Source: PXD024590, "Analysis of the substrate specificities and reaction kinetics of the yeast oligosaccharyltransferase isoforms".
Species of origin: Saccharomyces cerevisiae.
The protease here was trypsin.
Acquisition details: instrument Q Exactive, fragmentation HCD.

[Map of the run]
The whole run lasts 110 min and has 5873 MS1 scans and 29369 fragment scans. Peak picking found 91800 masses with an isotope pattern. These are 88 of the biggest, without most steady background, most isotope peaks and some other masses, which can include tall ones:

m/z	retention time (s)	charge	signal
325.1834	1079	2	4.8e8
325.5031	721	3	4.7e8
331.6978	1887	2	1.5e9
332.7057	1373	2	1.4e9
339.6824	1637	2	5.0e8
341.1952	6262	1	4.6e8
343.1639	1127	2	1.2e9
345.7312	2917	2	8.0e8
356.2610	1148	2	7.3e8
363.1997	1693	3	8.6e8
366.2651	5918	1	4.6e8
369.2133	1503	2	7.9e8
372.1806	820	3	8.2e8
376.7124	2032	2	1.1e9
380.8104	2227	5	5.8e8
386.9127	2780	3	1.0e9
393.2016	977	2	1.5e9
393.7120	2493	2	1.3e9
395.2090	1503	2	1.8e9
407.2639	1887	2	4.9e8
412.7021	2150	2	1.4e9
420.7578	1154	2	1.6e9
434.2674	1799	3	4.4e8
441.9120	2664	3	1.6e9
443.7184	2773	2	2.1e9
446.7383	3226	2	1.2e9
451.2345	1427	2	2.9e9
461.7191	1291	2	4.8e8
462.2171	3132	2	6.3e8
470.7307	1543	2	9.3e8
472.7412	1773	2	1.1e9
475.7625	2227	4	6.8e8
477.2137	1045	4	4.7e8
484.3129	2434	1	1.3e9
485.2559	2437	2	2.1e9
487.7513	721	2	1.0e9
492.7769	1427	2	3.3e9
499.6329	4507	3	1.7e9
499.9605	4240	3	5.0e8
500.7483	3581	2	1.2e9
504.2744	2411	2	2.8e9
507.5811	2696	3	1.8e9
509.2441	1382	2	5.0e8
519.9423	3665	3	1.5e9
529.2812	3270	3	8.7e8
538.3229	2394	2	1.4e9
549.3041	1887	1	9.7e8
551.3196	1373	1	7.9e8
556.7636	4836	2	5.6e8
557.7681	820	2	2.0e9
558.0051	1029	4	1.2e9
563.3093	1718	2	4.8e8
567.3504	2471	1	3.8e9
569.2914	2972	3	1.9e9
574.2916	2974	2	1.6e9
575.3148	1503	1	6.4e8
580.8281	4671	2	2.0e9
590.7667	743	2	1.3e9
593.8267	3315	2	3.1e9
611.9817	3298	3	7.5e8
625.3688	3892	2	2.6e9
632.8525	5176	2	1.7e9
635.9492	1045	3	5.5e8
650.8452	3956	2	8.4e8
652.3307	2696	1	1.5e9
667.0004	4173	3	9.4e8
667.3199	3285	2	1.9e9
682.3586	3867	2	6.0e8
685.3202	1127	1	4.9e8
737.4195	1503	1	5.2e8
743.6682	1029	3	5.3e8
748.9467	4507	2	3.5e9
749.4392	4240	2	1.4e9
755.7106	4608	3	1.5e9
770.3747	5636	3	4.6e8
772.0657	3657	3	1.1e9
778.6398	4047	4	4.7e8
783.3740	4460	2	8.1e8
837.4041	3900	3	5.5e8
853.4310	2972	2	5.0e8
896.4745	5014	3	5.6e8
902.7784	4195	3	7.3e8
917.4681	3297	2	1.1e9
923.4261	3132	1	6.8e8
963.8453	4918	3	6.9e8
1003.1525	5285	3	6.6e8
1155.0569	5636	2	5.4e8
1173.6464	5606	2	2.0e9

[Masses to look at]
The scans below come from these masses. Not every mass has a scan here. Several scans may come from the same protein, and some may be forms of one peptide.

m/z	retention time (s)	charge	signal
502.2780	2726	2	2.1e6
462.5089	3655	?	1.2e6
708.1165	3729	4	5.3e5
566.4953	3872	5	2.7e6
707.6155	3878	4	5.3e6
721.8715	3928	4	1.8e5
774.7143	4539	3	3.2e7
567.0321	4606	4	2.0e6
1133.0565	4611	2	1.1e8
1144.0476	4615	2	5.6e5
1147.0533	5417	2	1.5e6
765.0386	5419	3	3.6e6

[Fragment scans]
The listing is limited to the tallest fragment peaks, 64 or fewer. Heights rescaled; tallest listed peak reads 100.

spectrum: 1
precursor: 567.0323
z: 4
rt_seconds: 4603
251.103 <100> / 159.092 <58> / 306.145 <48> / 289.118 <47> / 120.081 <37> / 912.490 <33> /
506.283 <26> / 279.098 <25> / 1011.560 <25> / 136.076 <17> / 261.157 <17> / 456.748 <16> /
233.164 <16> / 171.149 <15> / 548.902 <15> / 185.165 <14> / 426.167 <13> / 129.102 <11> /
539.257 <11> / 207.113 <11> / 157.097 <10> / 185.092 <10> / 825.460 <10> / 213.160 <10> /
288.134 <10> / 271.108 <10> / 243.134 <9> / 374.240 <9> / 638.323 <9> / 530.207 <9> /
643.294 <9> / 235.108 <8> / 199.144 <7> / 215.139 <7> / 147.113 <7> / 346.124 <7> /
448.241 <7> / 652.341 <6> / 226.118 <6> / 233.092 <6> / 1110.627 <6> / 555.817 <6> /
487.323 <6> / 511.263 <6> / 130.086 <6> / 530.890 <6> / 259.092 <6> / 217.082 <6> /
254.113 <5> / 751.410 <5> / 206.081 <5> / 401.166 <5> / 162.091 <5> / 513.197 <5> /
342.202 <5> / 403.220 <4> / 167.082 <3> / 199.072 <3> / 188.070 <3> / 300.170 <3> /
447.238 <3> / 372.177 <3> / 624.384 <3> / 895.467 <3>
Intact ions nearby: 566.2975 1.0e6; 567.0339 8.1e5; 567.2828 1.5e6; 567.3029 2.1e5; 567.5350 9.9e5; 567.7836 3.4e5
Suggested sequence: DYFSPSSEELVVSSNHLLNK
Est. probability: 99%
Competing matches: none in contention
From: Dolichyl-diphosphooligosaccharide--protein glycosyltransferase subunit WBP1 (WBP1, P33767)
Peaks accounted for: 251.103 -> a2+, 120.081 -> imm F, 912.490 -> y8+, 506.283 -> y9++, 279.098 -> b2+, 1011.560 -> y9+, 136.076 -> imm Y, 261.157 -> y2+, 456.748 -> y8++, 171.149 -> int VV-CO, 185.165 -> int LV-CO, 426.167 -> b3+, 129.102 -> y1-H2O+, 207.113 -> int FS-CO, 157.097 -> int SP-CO, 185.092 -> int SP, 825.460 -> y7+, 213.160 -> int LV, 243.134 -> int EL, 374.240 -> y3+, 530.207 -> int PSSEE, 643.294 -> int PSSEEL, 235.108 -> int FS, 199.144 -> int VV, 215.139 -> int EL-CO, 147.113 -> y1+, 346.124 -> int SEE, 1110.627 -> y10+, 555.817 -> y10++, 487.323 -> y4+, 130.086 -> y1-NH3+, 259.092 -> int EE, 217.082 -> int SE, 401.166 -> int PSSE, 513.197 -> b4+, 342.202 -> int ELV, 167.082 -> int SP-H2O, 199.072 -> int SE-H2O, 372.177 -> int EEL, 624.384 -> y5+, 895.467 -> y8-NH3+

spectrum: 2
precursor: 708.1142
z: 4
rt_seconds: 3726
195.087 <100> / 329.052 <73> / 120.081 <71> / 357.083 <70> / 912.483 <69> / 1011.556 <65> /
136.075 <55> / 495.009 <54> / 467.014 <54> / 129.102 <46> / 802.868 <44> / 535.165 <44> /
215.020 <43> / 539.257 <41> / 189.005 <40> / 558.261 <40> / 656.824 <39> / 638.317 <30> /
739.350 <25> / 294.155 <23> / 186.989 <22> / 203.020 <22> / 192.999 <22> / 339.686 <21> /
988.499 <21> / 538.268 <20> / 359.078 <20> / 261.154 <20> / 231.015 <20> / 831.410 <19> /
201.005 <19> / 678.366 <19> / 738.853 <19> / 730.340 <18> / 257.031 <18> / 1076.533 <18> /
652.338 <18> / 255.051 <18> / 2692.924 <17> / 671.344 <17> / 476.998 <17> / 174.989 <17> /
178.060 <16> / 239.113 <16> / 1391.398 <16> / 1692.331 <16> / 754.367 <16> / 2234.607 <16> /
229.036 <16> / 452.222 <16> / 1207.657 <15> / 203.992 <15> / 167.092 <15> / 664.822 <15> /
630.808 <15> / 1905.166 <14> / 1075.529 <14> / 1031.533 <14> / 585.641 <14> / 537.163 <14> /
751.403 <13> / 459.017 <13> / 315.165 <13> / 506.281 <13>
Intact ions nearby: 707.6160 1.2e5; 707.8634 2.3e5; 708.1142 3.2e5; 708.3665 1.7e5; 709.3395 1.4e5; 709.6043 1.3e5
Suggested sequence: GHVIRDYFSPSSEELVVSSNHLLNK via the M+2 peak
Est. probability: 90%
Competing matches: none in contention
From: Dolichyl-diphosphooligosaccharide--protein glycosyltransferase subunit WBP1 (WBP1, P33767)
Peaks accounted for: 195.087 -> b2+, 120.081 -> imm F, 912.483 -> y8+, 1011.556 -> y9+, 136.075 -> imm Y, 129.102 -> y1-H2O+, 802.868 -> b14++, 294.155 -> b3+, 339.686 -> b6++, 988.499 -> b8+, 538.268 -> b9++, 261.154 -> y2+, 678.366 -> b6+, 1076.533 -> b9+ 13C, 452.222 -> int SNHL, 167.092 -> a2+, 664.822 -> b12-H2O++, 1075.529 -> b9+, 506.281 -> y9++

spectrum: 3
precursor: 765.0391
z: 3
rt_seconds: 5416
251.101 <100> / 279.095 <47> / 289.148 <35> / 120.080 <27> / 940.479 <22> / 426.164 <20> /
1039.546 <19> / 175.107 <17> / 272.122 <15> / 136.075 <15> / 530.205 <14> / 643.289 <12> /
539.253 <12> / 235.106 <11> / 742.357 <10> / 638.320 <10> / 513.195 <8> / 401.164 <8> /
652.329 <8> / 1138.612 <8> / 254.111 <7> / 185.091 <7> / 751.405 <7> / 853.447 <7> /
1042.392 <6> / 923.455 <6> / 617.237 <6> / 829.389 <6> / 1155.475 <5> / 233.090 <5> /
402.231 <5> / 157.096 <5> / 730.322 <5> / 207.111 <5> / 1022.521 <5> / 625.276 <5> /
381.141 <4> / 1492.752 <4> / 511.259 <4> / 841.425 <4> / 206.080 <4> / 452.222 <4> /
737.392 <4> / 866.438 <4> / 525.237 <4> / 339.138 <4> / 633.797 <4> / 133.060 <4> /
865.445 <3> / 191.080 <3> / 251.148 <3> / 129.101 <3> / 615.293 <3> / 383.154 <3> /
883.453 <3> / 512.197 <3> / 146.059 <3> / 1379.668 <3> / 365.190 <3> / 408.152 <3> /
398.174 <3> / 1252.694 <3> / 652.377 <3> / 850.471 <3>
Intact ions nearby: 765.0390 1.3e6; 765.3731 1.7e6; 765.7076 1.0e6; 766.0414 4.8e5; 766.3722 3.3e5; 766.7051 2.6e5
Suggested sequence: unidentified

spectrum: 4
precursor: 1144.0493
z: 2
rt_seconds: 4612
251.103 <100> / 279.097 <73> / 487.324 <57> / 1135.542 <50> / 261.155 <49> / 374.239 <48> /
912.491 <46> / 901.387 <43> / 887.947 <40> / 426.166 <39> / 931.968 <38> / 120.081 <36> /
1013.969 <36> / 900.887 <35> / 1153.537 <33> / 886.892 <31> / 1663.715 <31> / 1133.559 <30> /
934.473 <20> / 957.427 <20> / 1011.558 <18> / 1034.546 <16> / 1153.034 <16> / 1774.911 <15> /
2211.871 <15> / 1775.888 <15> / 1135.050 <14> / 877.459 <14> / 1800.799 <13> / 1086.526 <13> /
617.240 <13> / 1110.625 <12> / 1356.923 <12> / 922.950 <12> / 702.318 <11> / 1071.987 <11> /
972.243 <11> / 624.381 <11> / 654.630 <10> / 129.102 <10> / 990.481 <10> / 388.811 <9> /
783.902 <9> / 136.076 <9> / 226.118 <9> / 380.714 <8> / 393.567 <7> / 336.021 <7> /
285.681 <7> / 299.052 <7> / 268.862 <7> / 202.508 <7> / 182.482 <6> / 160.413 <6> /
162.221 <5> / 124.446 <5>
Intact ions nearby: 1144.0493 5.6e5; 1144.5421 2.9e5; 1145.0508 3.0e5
Against scan 1, this peptide measures about 21.98 Da heavier. Shared peaks include scan 1's b3+, y2+, y3+, y4+, y5+, y8+, y9+ and y10+.
Suggested sequence: DYFSPSSEELVVSSNHLLNK with a sodium ion in place of a proton (+21.982 Da) (unlocalised)
Est. probability: 90%
Competing matches: none in contention
From: Dolichyl-diphosphooligosaccharide--protein glycosyltransferase subunit WBP1 (WBP1, P33767)
Peaks accounted for: 251.103 -> a2+, 279.097 -> b2+, 487.324 -> y4+, 1135.542 -> parent-NH3++, 261.155 -> y2+, 374.239 -> y3+, 912.491 -> y8+, 901.387 -> b16++ 13C, 887.947 -> y16++, 426.166 -> b3+, 120.081 -> imm F, 1013.969 -> b18++, 900.887 -> b16++, 1663.715 -> b15+, 957.427 -> b17++, 1011.558 -> y9+, 1774.911 -> y16+, 1135.050 -> parent-H2O++, 1086.526 -> y19++, 1110.625 -> y10+, 922.950 -> y17-NH3++, 624.381 -> y5+, 129.102 -> y1-H2O+, 136.076 -> imm Y

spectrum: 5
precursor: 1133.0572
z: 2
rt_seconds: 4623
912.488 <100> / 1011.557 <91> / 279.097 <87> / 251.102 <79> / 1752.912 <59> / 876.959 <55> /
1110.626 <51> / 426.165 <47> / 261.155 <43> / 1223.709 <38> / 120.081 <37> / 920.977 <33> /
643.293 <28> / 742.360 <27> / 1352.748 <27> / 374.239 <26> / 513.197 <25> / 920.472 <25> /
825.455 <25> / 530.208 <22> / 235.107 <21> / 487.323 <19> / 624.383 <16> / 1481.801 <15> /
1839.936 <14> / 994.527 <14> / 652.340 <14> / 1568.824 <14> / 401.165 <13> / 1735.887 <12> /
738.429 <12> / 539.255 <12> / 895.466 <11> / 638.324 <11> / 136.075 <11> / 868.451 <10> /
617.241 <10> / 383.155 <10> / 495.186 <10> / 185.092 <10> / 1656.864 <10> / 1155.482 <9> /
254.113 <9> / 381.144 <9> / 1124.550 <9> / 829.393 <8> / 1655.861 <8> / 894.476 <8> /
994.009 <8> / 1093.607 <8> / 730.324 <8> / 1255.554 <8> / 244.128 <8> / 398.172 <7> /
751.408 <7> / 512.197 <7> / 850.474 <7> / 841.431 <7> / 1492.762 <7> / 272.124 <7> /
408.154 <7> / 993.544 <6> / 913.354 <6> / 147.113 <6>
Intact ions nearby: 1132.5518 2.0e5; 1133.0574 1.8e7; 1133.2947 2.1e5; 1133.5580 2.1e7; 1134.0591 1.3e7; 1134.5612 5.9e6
Same neutral mass as scan 1, in a different charge state and at about the same time. Recurring here: that scan's y2+, y3+, y4+, y5+, y7+, y8+, y9+ and y10+.
Suggested sequence: DYFSPSSEELVVSSNHLLNK
Est. probability: 99%
Competing matches: none in contention
From: Dolichyl-diphosphooligosaccharide--protein glycosyltransferase subunit WBP1 (WBP1, P33767)
Peaks accounted for: 912.488 -> y8+, 1011.557 -> y9+, 279.097 -> b2+, 251.102 -> a2+, 1752.912 -> y16+, 876.959 -> y16++, 1110.626 -> y10+, 426.165 -> b3+, 261.155 -> y2+, 1223.709 -> y11+, 120.081 -> imm F, 920.977 -> y17++ 13C, 643.293 -> int PSSEEL, 1352.748 -> y12+, 374.239 -> y3+, 513.197 -> b4+, 920.472 -> y17++, 825.455 -> y7+, 530.208 -> int PSSEE, 235.107 -> int FS, 487.323 -> y4+, 624.383 -> y5+, 1481.801 -> y13+, 1839.936 -> y17+, 994.527 -> y9-NH3+, 1568.824 -> y14+, 401.165 -> int PSSE, 1735.887 -> y16-NH3+, 738.429 -> y6+, 895.466 -> y8-NH3+, 136.075 -> imm Y, 868.451 -> y16-NH3++, 495.186 -> b4-H2O+, 185.092 -> int SP, 1656.864 -> y15+ 13C, 1155.482 -> b10+, 254.113 -> int SPS-H2O, 1124.550 -> parent-NH3++, 1655.861 -> y15+, 894.476 -> y8-H2O+, 994.009 -> y18++, 1093.607 -> y10-NH3+, 244.128 -> y2-NH3+, 398.172 -> a3+, 272.124 -> int SPS, 408.154 -> b3-H2O+, 993.544 -> y9-H2O+, 913.354 -> b8+, 147.113 -> y1+

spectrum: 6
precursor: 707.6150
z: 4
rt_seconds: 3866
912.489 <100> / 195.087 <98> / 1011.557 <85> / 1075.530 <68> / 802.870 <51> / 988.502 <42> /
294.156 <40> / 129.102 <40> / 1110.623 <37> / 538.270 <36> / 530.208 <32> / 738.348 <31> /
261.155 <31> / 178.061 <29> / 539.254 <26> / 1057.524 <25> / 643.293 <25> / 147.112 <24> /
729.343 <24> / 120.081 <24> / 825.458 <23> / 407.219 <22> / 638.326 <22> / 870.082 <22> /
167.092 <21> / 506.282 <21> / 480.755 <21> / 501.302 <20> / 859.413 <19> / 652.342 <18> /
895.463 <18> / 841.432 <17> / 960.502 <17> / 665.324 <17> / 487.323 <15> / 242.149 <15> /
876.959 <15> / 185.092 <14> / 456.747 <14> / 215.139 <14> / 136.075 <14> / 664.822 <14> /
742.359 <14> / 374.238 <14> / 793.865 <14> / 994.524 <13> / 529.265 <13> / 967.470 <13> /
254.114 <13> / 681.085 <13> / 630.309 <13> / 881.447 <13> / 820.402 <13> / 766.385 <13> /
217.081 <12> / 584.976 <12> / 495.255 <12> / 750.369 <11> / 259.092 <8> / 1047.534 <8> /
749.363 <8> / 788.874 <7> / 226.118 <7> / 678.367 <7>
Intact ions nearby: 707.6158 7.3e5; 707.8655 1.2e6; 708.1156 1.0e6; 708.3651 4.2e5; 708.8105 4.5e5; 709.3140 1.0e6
Relative to scan 1, this peptide measures about 562.33 Da heavier. Shared peaks include that scan's y3+, y4+, y7+, y8+, y8++, y9+, y9++ and y10+. Moved by the same mass: scan 1's b2+ to 841.432 (b7+ here), b3+ to 988.502 (b8+ here), b4+ to 1075.530 (b9+ here).
Suggested sequence: GHVIRDYFSPSSEELVVSSNHLLNK
Est. probability: 99%
Competing matches: none in contention
From: Dolichyl-diphosphooligosaccharide--protein glycosyltransferase subunit WBP1 (WBP1, P33767)
Peaks accounted for: 912.489 -> y8+, 195.087 -> b2+, 1011.557 -> y9+, 1075.530 -> b9+, 802.870 -> b14++, 988.502 -> b8+, 294.156 -> b3+, 129.102 -> y1-H2O+, 1110.623 -> y10+, 538.270 -> b9++, 530.208 -> int PSSEE, 738.348 -> b13++, 261.155 -> y2+, 1057.524 -> b9-H2O+, 643.293 -> int PSSEEL, 147.112 -> y1+, 729.343 -> b13-H2O++, 120.081 -> imm F, 825.458 -> y7+, 167.092 -> a2+, 506.282 -> y9++, 859.413 -> b15++, 895.463 -> y8-NH3+, 841.432 -> b7+, 960.502 -> a8+, 665.324 -> b12-H2O++ 13C, 487.323 -> y4+, 876.959 -> y16++, 185.092 -> int SP, 456.747 -> y8++, 136.075 -> imm Y, 664.822 -> b12-H2O++, 374.238 -> y3+, 793.865 -> b14-H2O++, 994.524 -> y9-NH3+, 529.265 -> b9-H2O++, 630.309 -> b11++, 217.081 -> int SE, 584.976 -> y16+++, 259.092 -> int EE, 1047.534 -> a9+, 678.367 -> b6+

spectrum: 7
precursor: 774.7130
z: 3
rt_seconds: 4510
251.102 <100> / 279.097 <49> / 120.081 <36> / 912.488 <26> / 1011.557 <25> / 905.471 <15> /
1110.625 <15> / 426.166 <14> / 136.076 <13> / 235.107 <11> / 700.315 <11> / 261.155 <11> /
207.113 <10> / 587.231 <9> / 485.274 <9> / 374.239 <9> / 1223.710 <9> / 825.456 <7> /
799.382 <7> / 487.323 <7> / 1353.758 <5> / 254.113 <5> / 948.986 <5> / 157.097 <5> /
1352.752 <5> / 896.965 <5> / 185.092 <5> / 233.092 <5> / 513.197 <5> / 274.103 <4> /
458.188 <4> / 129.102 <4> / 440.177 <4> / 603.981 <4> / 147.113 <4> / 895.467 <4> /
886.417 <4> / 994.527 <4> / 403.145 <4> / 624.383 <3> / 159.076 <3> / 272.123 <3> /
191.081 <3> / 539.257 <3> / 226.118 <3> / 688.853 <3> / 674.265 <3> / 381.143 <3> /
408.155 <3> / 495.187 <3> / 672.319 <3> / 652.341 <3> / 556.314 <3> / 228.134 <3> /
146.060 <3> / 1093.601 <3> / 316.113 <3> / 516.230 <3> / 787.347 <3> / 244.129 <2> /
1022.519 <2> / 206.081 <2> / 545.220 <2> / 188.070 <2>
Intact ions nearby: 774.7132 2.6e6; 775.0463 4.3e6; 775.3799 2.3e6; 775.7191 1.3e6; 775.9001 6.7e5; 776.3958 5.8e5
Against scan 1, the neutral mass is about 57.02 Da heavier. Shared peaks include scan 1's y2+, y3+, y4+, y5+, y7+, y8+, y9+ and y10+.
Suggested sequence: DYFSPSSE(cam)ELVVSSNHLLNK
Est. probability: 65%
Competing matches: DYFSPSSEE(cam)LVVSSNHLLNK (5%)
From: Dolichyl-diphosphooligosaccharide--protein glycosyltransferase subunit WBP1 (WBP1, P33767), if the peptide is right
Peaks accounted for (top candidate): 251.102 -> a2+, 279.097 -> b2+, 120.081 -> imm F, 912.488 -> y8+, 1011.557 -> y9+, 905.471 -> y16++, 1110.625 -> y10+, 426.166 -> b3+, 136.076 -> imm Y, 235.107 -> int FS, 700.315 -> int PSSE(cam)EL, 261.155 -> y2+, 207.113 -> int FS-CO, 587.231 -> int PSSE(cam)E, 374.239 -> y3+, 1223.710 -> y11+, 825.456 -> y7+, 487.323 -> y4+, 1353.758 -> y12+ 13C, 254.113 -> int SPS-H2O, 948.986 -> y17++, 157.097 -> int SP-CO, 1352.752 -> y12+, 896.965 -> y16-NH3++, 185.092 -> int SP, 513.197 -> b4+, 274.103 -> int SE(cam), 458.188 -> int PSSE(cam), 129.102 -> y1-H2O+, 147.113 -> y1+, 895.467 -> y8-NH3+, 994.527 -> y9-NH3+, 403.145 -> int SE(cam)E, 624.383 -> y5+, 272.123 -> int SPS, 408.155 -> b3-H2O+, 495.187 -> b4-H2O+, 228.134 -> int LN, 1093.601 -> y10-NH3+, 316.113 -> int E(cam)E, 516.230 -> int SE(cam)EL, 244.129 -> y2-NH3+, 1022.519 -> y18++

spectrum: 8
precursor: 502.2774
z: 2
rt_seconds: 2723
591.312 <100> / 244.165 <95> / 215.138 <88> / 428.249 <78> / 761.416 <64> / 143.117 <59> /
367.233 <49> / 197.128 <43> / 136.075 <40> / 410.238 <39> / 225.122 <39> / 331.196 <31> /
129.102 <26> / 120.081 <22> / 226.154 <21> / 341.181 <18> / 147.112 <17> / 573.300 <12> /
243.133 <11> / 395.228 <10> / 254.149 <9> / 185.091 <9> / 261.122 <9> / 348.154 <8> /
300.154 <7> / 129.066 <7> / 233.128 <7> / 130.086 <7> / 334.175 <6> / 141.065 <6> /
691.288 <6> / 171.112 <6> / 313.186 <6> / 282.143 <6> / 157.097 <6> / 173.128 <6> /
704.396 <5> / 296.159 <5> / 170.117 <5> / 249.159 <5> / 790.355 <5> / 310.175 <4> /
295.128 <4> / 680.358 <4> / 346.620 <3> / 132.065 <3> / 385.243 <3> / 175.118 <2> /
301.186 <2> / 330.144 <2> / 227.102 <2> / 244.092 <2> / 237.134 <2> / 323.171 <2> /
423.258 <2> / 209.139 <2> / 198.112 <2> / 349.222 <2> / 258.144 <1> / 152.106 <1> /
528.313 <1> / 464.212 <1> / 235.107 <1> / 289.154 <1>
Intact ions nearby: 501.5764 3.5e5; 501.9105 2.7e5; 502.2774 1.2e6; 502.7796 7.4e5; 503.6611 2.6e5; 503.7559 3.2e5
Suggested sequence: ELGIYPSPK
Est. probability: 99%
Competing matches: none in contention
From: Dolichyl-diphosphooligosaccharide--protein glycosyltransferase subunit WBP1 (WBP1, P33767)
Peaks accounted for: 591.312 -> y5+, 244.165 -> y2+, 215.138 -> a2+, 428.249 -> y4+, 761.416 -> y7+, 143.117 -> int LG-CO, 136.075 -> imm Y, 410.238 -> y4-H2O+, 225.122 -> b2-H2O+, 331.196 -> y3+, 129.102 -> y1-H2O+, 226.154 -> y2-H2O+, 147.112 -> y1+, 573.300 -> y5-H2O+, 243.133 -> b2+, 395.228 -> b4-H2O+, 185.091 -> int PS, 261.122 -> int YP, 348.154 -> int YPS, 300.154 -> b3+, 233.128 -> int YP-CO, 130.086 -> y1-NH3+, 334.175 -> int GIY, 171.112 -> int LG, 313.186 -> y3-H2O+, 282.143 -> b3-H2O+, 157.097 -> int PS-CO, 704.396 -> y6+, 296.159 -> y5++, 330.144 -> int YPS-H2O

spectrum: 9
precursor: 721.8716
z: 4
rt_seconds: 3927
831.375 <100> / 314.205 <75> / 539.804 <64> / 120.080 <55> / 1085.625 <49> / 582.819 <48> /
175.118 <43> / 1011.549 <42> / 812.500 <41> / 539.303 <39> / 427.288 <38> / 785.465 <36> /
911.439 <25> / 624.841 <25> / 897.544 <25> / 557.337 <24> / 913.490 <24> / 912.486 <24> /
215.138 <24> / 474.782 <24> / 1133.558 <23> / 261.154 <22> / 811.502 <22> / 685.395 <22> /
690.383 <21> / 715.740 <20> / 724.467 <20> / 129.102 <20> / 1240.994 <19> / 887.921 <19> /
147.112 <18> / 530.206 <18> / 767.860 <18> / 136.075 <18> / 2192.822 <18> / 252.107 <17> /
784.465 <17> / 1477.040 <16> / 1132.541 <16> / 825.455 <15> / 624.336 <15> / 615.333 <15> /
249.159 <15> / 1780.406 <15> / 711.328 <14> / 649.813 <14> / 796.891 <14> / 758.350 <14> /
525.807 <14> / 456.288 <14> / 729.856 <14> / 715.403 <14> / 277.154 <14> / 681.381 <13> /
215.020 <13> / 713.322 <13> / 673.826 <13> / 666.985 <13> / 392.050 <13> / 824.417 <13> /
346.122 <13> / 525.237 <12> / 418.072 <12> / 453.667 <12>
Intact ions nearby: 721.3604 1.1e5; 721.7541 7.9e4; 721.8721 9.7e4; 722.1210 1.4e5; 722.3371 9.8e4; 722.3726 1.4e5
Suggested sequence: GH(cam)VIRDYFSPSSEELVVSSNHLLNK
Est. probability: 40%
Competing matches: none in contention
From: Dolichyl-diphosphooligosaccharide--protein glycosyltransferase subunit WBP1 (WBP1, P33767), if the peptide is right
Peaks accounted for: 831.375 -> b14++, 120.080 -> imm F, 1011.549 -> y9+, 913.490 -> y8+ 13C, 912.486 -> y8+, 261.154 -> y2+, 129.102 -> y1-H2O+, 887.921 -> b15++, 147.112 -> y1+, 530.206 -> int PSSEE, 136.075 -> imm Y, 252.107 -> b2+, 1132.541 -> b9+, 825.455 -> y7+, 649.813 -> b11-H2O++, 758.350 -> b13-NH3++, 346.122 -> int SEE

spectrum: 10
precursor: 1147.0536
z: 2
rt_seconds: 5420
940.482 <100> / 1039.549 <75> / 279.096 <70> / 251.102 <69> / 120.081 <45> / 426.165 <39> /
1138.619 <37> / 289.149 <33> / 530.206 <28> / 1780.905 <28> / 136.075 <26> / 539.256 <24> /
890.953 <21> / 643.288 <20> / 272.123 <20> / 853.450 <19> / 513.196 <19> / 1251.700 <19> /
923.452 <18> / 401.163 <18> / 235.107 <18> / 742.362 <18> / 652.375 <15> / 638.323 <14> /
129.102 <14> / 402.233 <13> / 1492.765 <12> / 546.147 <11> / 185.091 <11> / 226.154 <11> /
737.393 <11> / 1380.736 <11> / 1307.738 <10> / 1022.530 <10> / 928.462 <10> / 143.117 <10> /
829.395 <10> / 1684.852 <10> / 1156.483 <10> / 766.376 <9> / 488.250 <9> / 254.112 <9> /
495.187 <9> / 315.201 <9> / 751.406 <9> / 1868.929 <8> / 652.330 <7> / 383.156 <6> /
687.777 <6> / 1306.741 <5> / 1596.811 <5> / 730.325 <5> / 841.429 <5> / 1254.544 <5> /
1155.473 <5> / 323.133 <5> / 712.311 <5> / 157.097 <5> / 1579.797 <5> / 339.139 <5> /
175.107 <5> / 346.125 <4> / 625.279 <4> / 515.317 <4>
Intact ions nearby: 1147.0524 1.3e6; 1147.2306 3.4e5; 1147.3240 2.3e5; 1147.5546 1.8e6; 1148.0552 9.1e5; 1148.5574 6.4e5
Suggested sequence: no confident match

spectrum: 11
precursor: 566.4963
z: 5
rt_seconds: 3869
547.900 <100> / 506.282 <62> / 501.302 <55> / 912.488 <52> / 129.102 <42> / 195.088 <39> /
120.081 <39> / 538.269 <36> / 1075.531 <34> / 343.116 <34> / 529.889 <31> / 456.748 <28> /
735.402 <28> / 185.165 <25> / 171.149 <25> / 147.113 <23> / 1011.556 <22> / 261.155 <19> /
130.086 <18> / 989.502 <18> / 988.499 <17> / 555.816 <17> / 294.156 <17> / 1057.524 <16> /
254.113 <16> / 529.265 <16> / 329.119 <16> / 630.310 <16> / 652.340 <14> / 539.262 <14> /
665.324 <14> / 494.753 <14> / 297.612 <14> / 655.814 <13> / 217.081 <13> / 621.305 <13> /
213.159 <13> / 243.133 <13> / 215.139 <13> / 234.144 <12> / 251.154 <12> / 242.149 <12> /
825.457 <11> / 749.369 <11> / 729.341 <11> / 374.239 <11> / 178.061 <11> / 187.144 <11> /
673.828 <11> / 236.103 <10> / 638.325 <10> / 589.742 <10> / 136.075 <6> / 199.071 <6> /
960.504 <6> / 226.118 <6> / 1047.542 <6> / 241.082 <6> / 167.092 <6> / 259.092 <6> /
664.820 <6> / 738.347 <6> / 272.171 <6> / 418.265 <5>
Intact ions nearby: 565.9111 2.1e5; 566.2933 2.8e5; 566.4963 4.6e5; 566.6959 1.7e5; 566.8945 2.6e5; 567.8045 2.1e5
Suggested sequence: GHVIRDYFSPSSEELVVSSNHLLNK via the M+1 peak
Est. probability: 99%
Competing matches: none in contention
From: Dolichyl-diphosphooligosaccharide--protein glycosyltransferase subunit WBP1 (WBP1, P33767)
Peaks accounted for: 506.282 -> y9++, 912.488 -> y8+, 129.102 -> y1-H2O+, 195.088 -> b2+, 120.081 -> imm F, 538.269 -> b9++, 1075.531 -> b9+, 456.748 -> y8++, 185.165 -> int VI-CO, 147.113 -> y1+, 1011.556 -> y9+, 261.155 -> y2+, 130.086 -> y1-NH3+, 989.502 -> b8+ 13C, 988.499 -> b8+, 555.816 -> y10++, 294.156 -> b3+, 1057.524 -> b9-H2O+, 529.265 -> b9-H2O++, 630.310 -> b11++, 665.324 -> b12-H2O++ 13C, 494.753 -> b8++, 217.081 -> int SE, 621.305 -> b11-H2O++, 213.159 -> int VI, 243.133 -> int EL, 215.139 -> int EL-CO, 825.457 -> y7+, 729.341 -> b13-H2O++, 374.239 -> y3+, 673.828 -> b12++, 136.075 -> imm Y, 199.071 -> int SE-H2O, 960.504 -> a8+, 1047.542 -> a9+, 241.082 -> int EE-H2O, 167.092 -> a2+, 259.092 -> int EE, 664.820 -> b12-H2O++, 738.347 -> b13++

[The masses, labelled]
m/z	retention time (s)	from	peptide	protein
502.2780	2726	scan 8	ELGIYPSPK	WBP1
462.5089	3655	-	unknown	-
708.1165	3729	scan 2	GHVIRDYFSPSSEELVVSSNHLLNK via the M+2 peak	WBP1
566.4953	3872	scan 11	GHVIRDYFSPSSEELVVSSNHLLNK via the M+1 peak	WBP1
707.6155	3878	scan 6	GHVIRDYFSPSSEELVVSSNHLLNK	WBP1
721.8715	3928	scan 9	GH(cam)VIRDYFSPSSEELVVSSNHLLNK (only a guess)	WBP1, if the peptide is right
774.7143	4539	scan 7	DYFSPSSE(cam)ELVVSSNHLLNK (uncertain)	WBP1, if the peptide is right
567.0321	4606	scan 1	DYFSPSSEELVVSSNHLLNK	WBP1
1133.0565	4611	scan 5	DYFSPSSEELVVSSNHLLNK	WBP1
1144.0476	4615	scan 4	DYFSPSSEELVVSSNHLLNK + a sodium ion in place of a proton (+21.982 Da) (site open)	WBP1
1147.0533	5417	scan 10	unknown	-
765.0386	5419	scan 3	unknown	-

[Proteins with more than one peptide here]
- Scans 1, 2, 4, 5, 6, 8 and 11: 3 peptides of Dolichyl-diphosphooligosaccharide--protein glycosyltransferase subunit WBP1 (WBP1, P33767). These scans cover residues 128-161 of its 430 residues. Scans 7 and 9 may belong here too.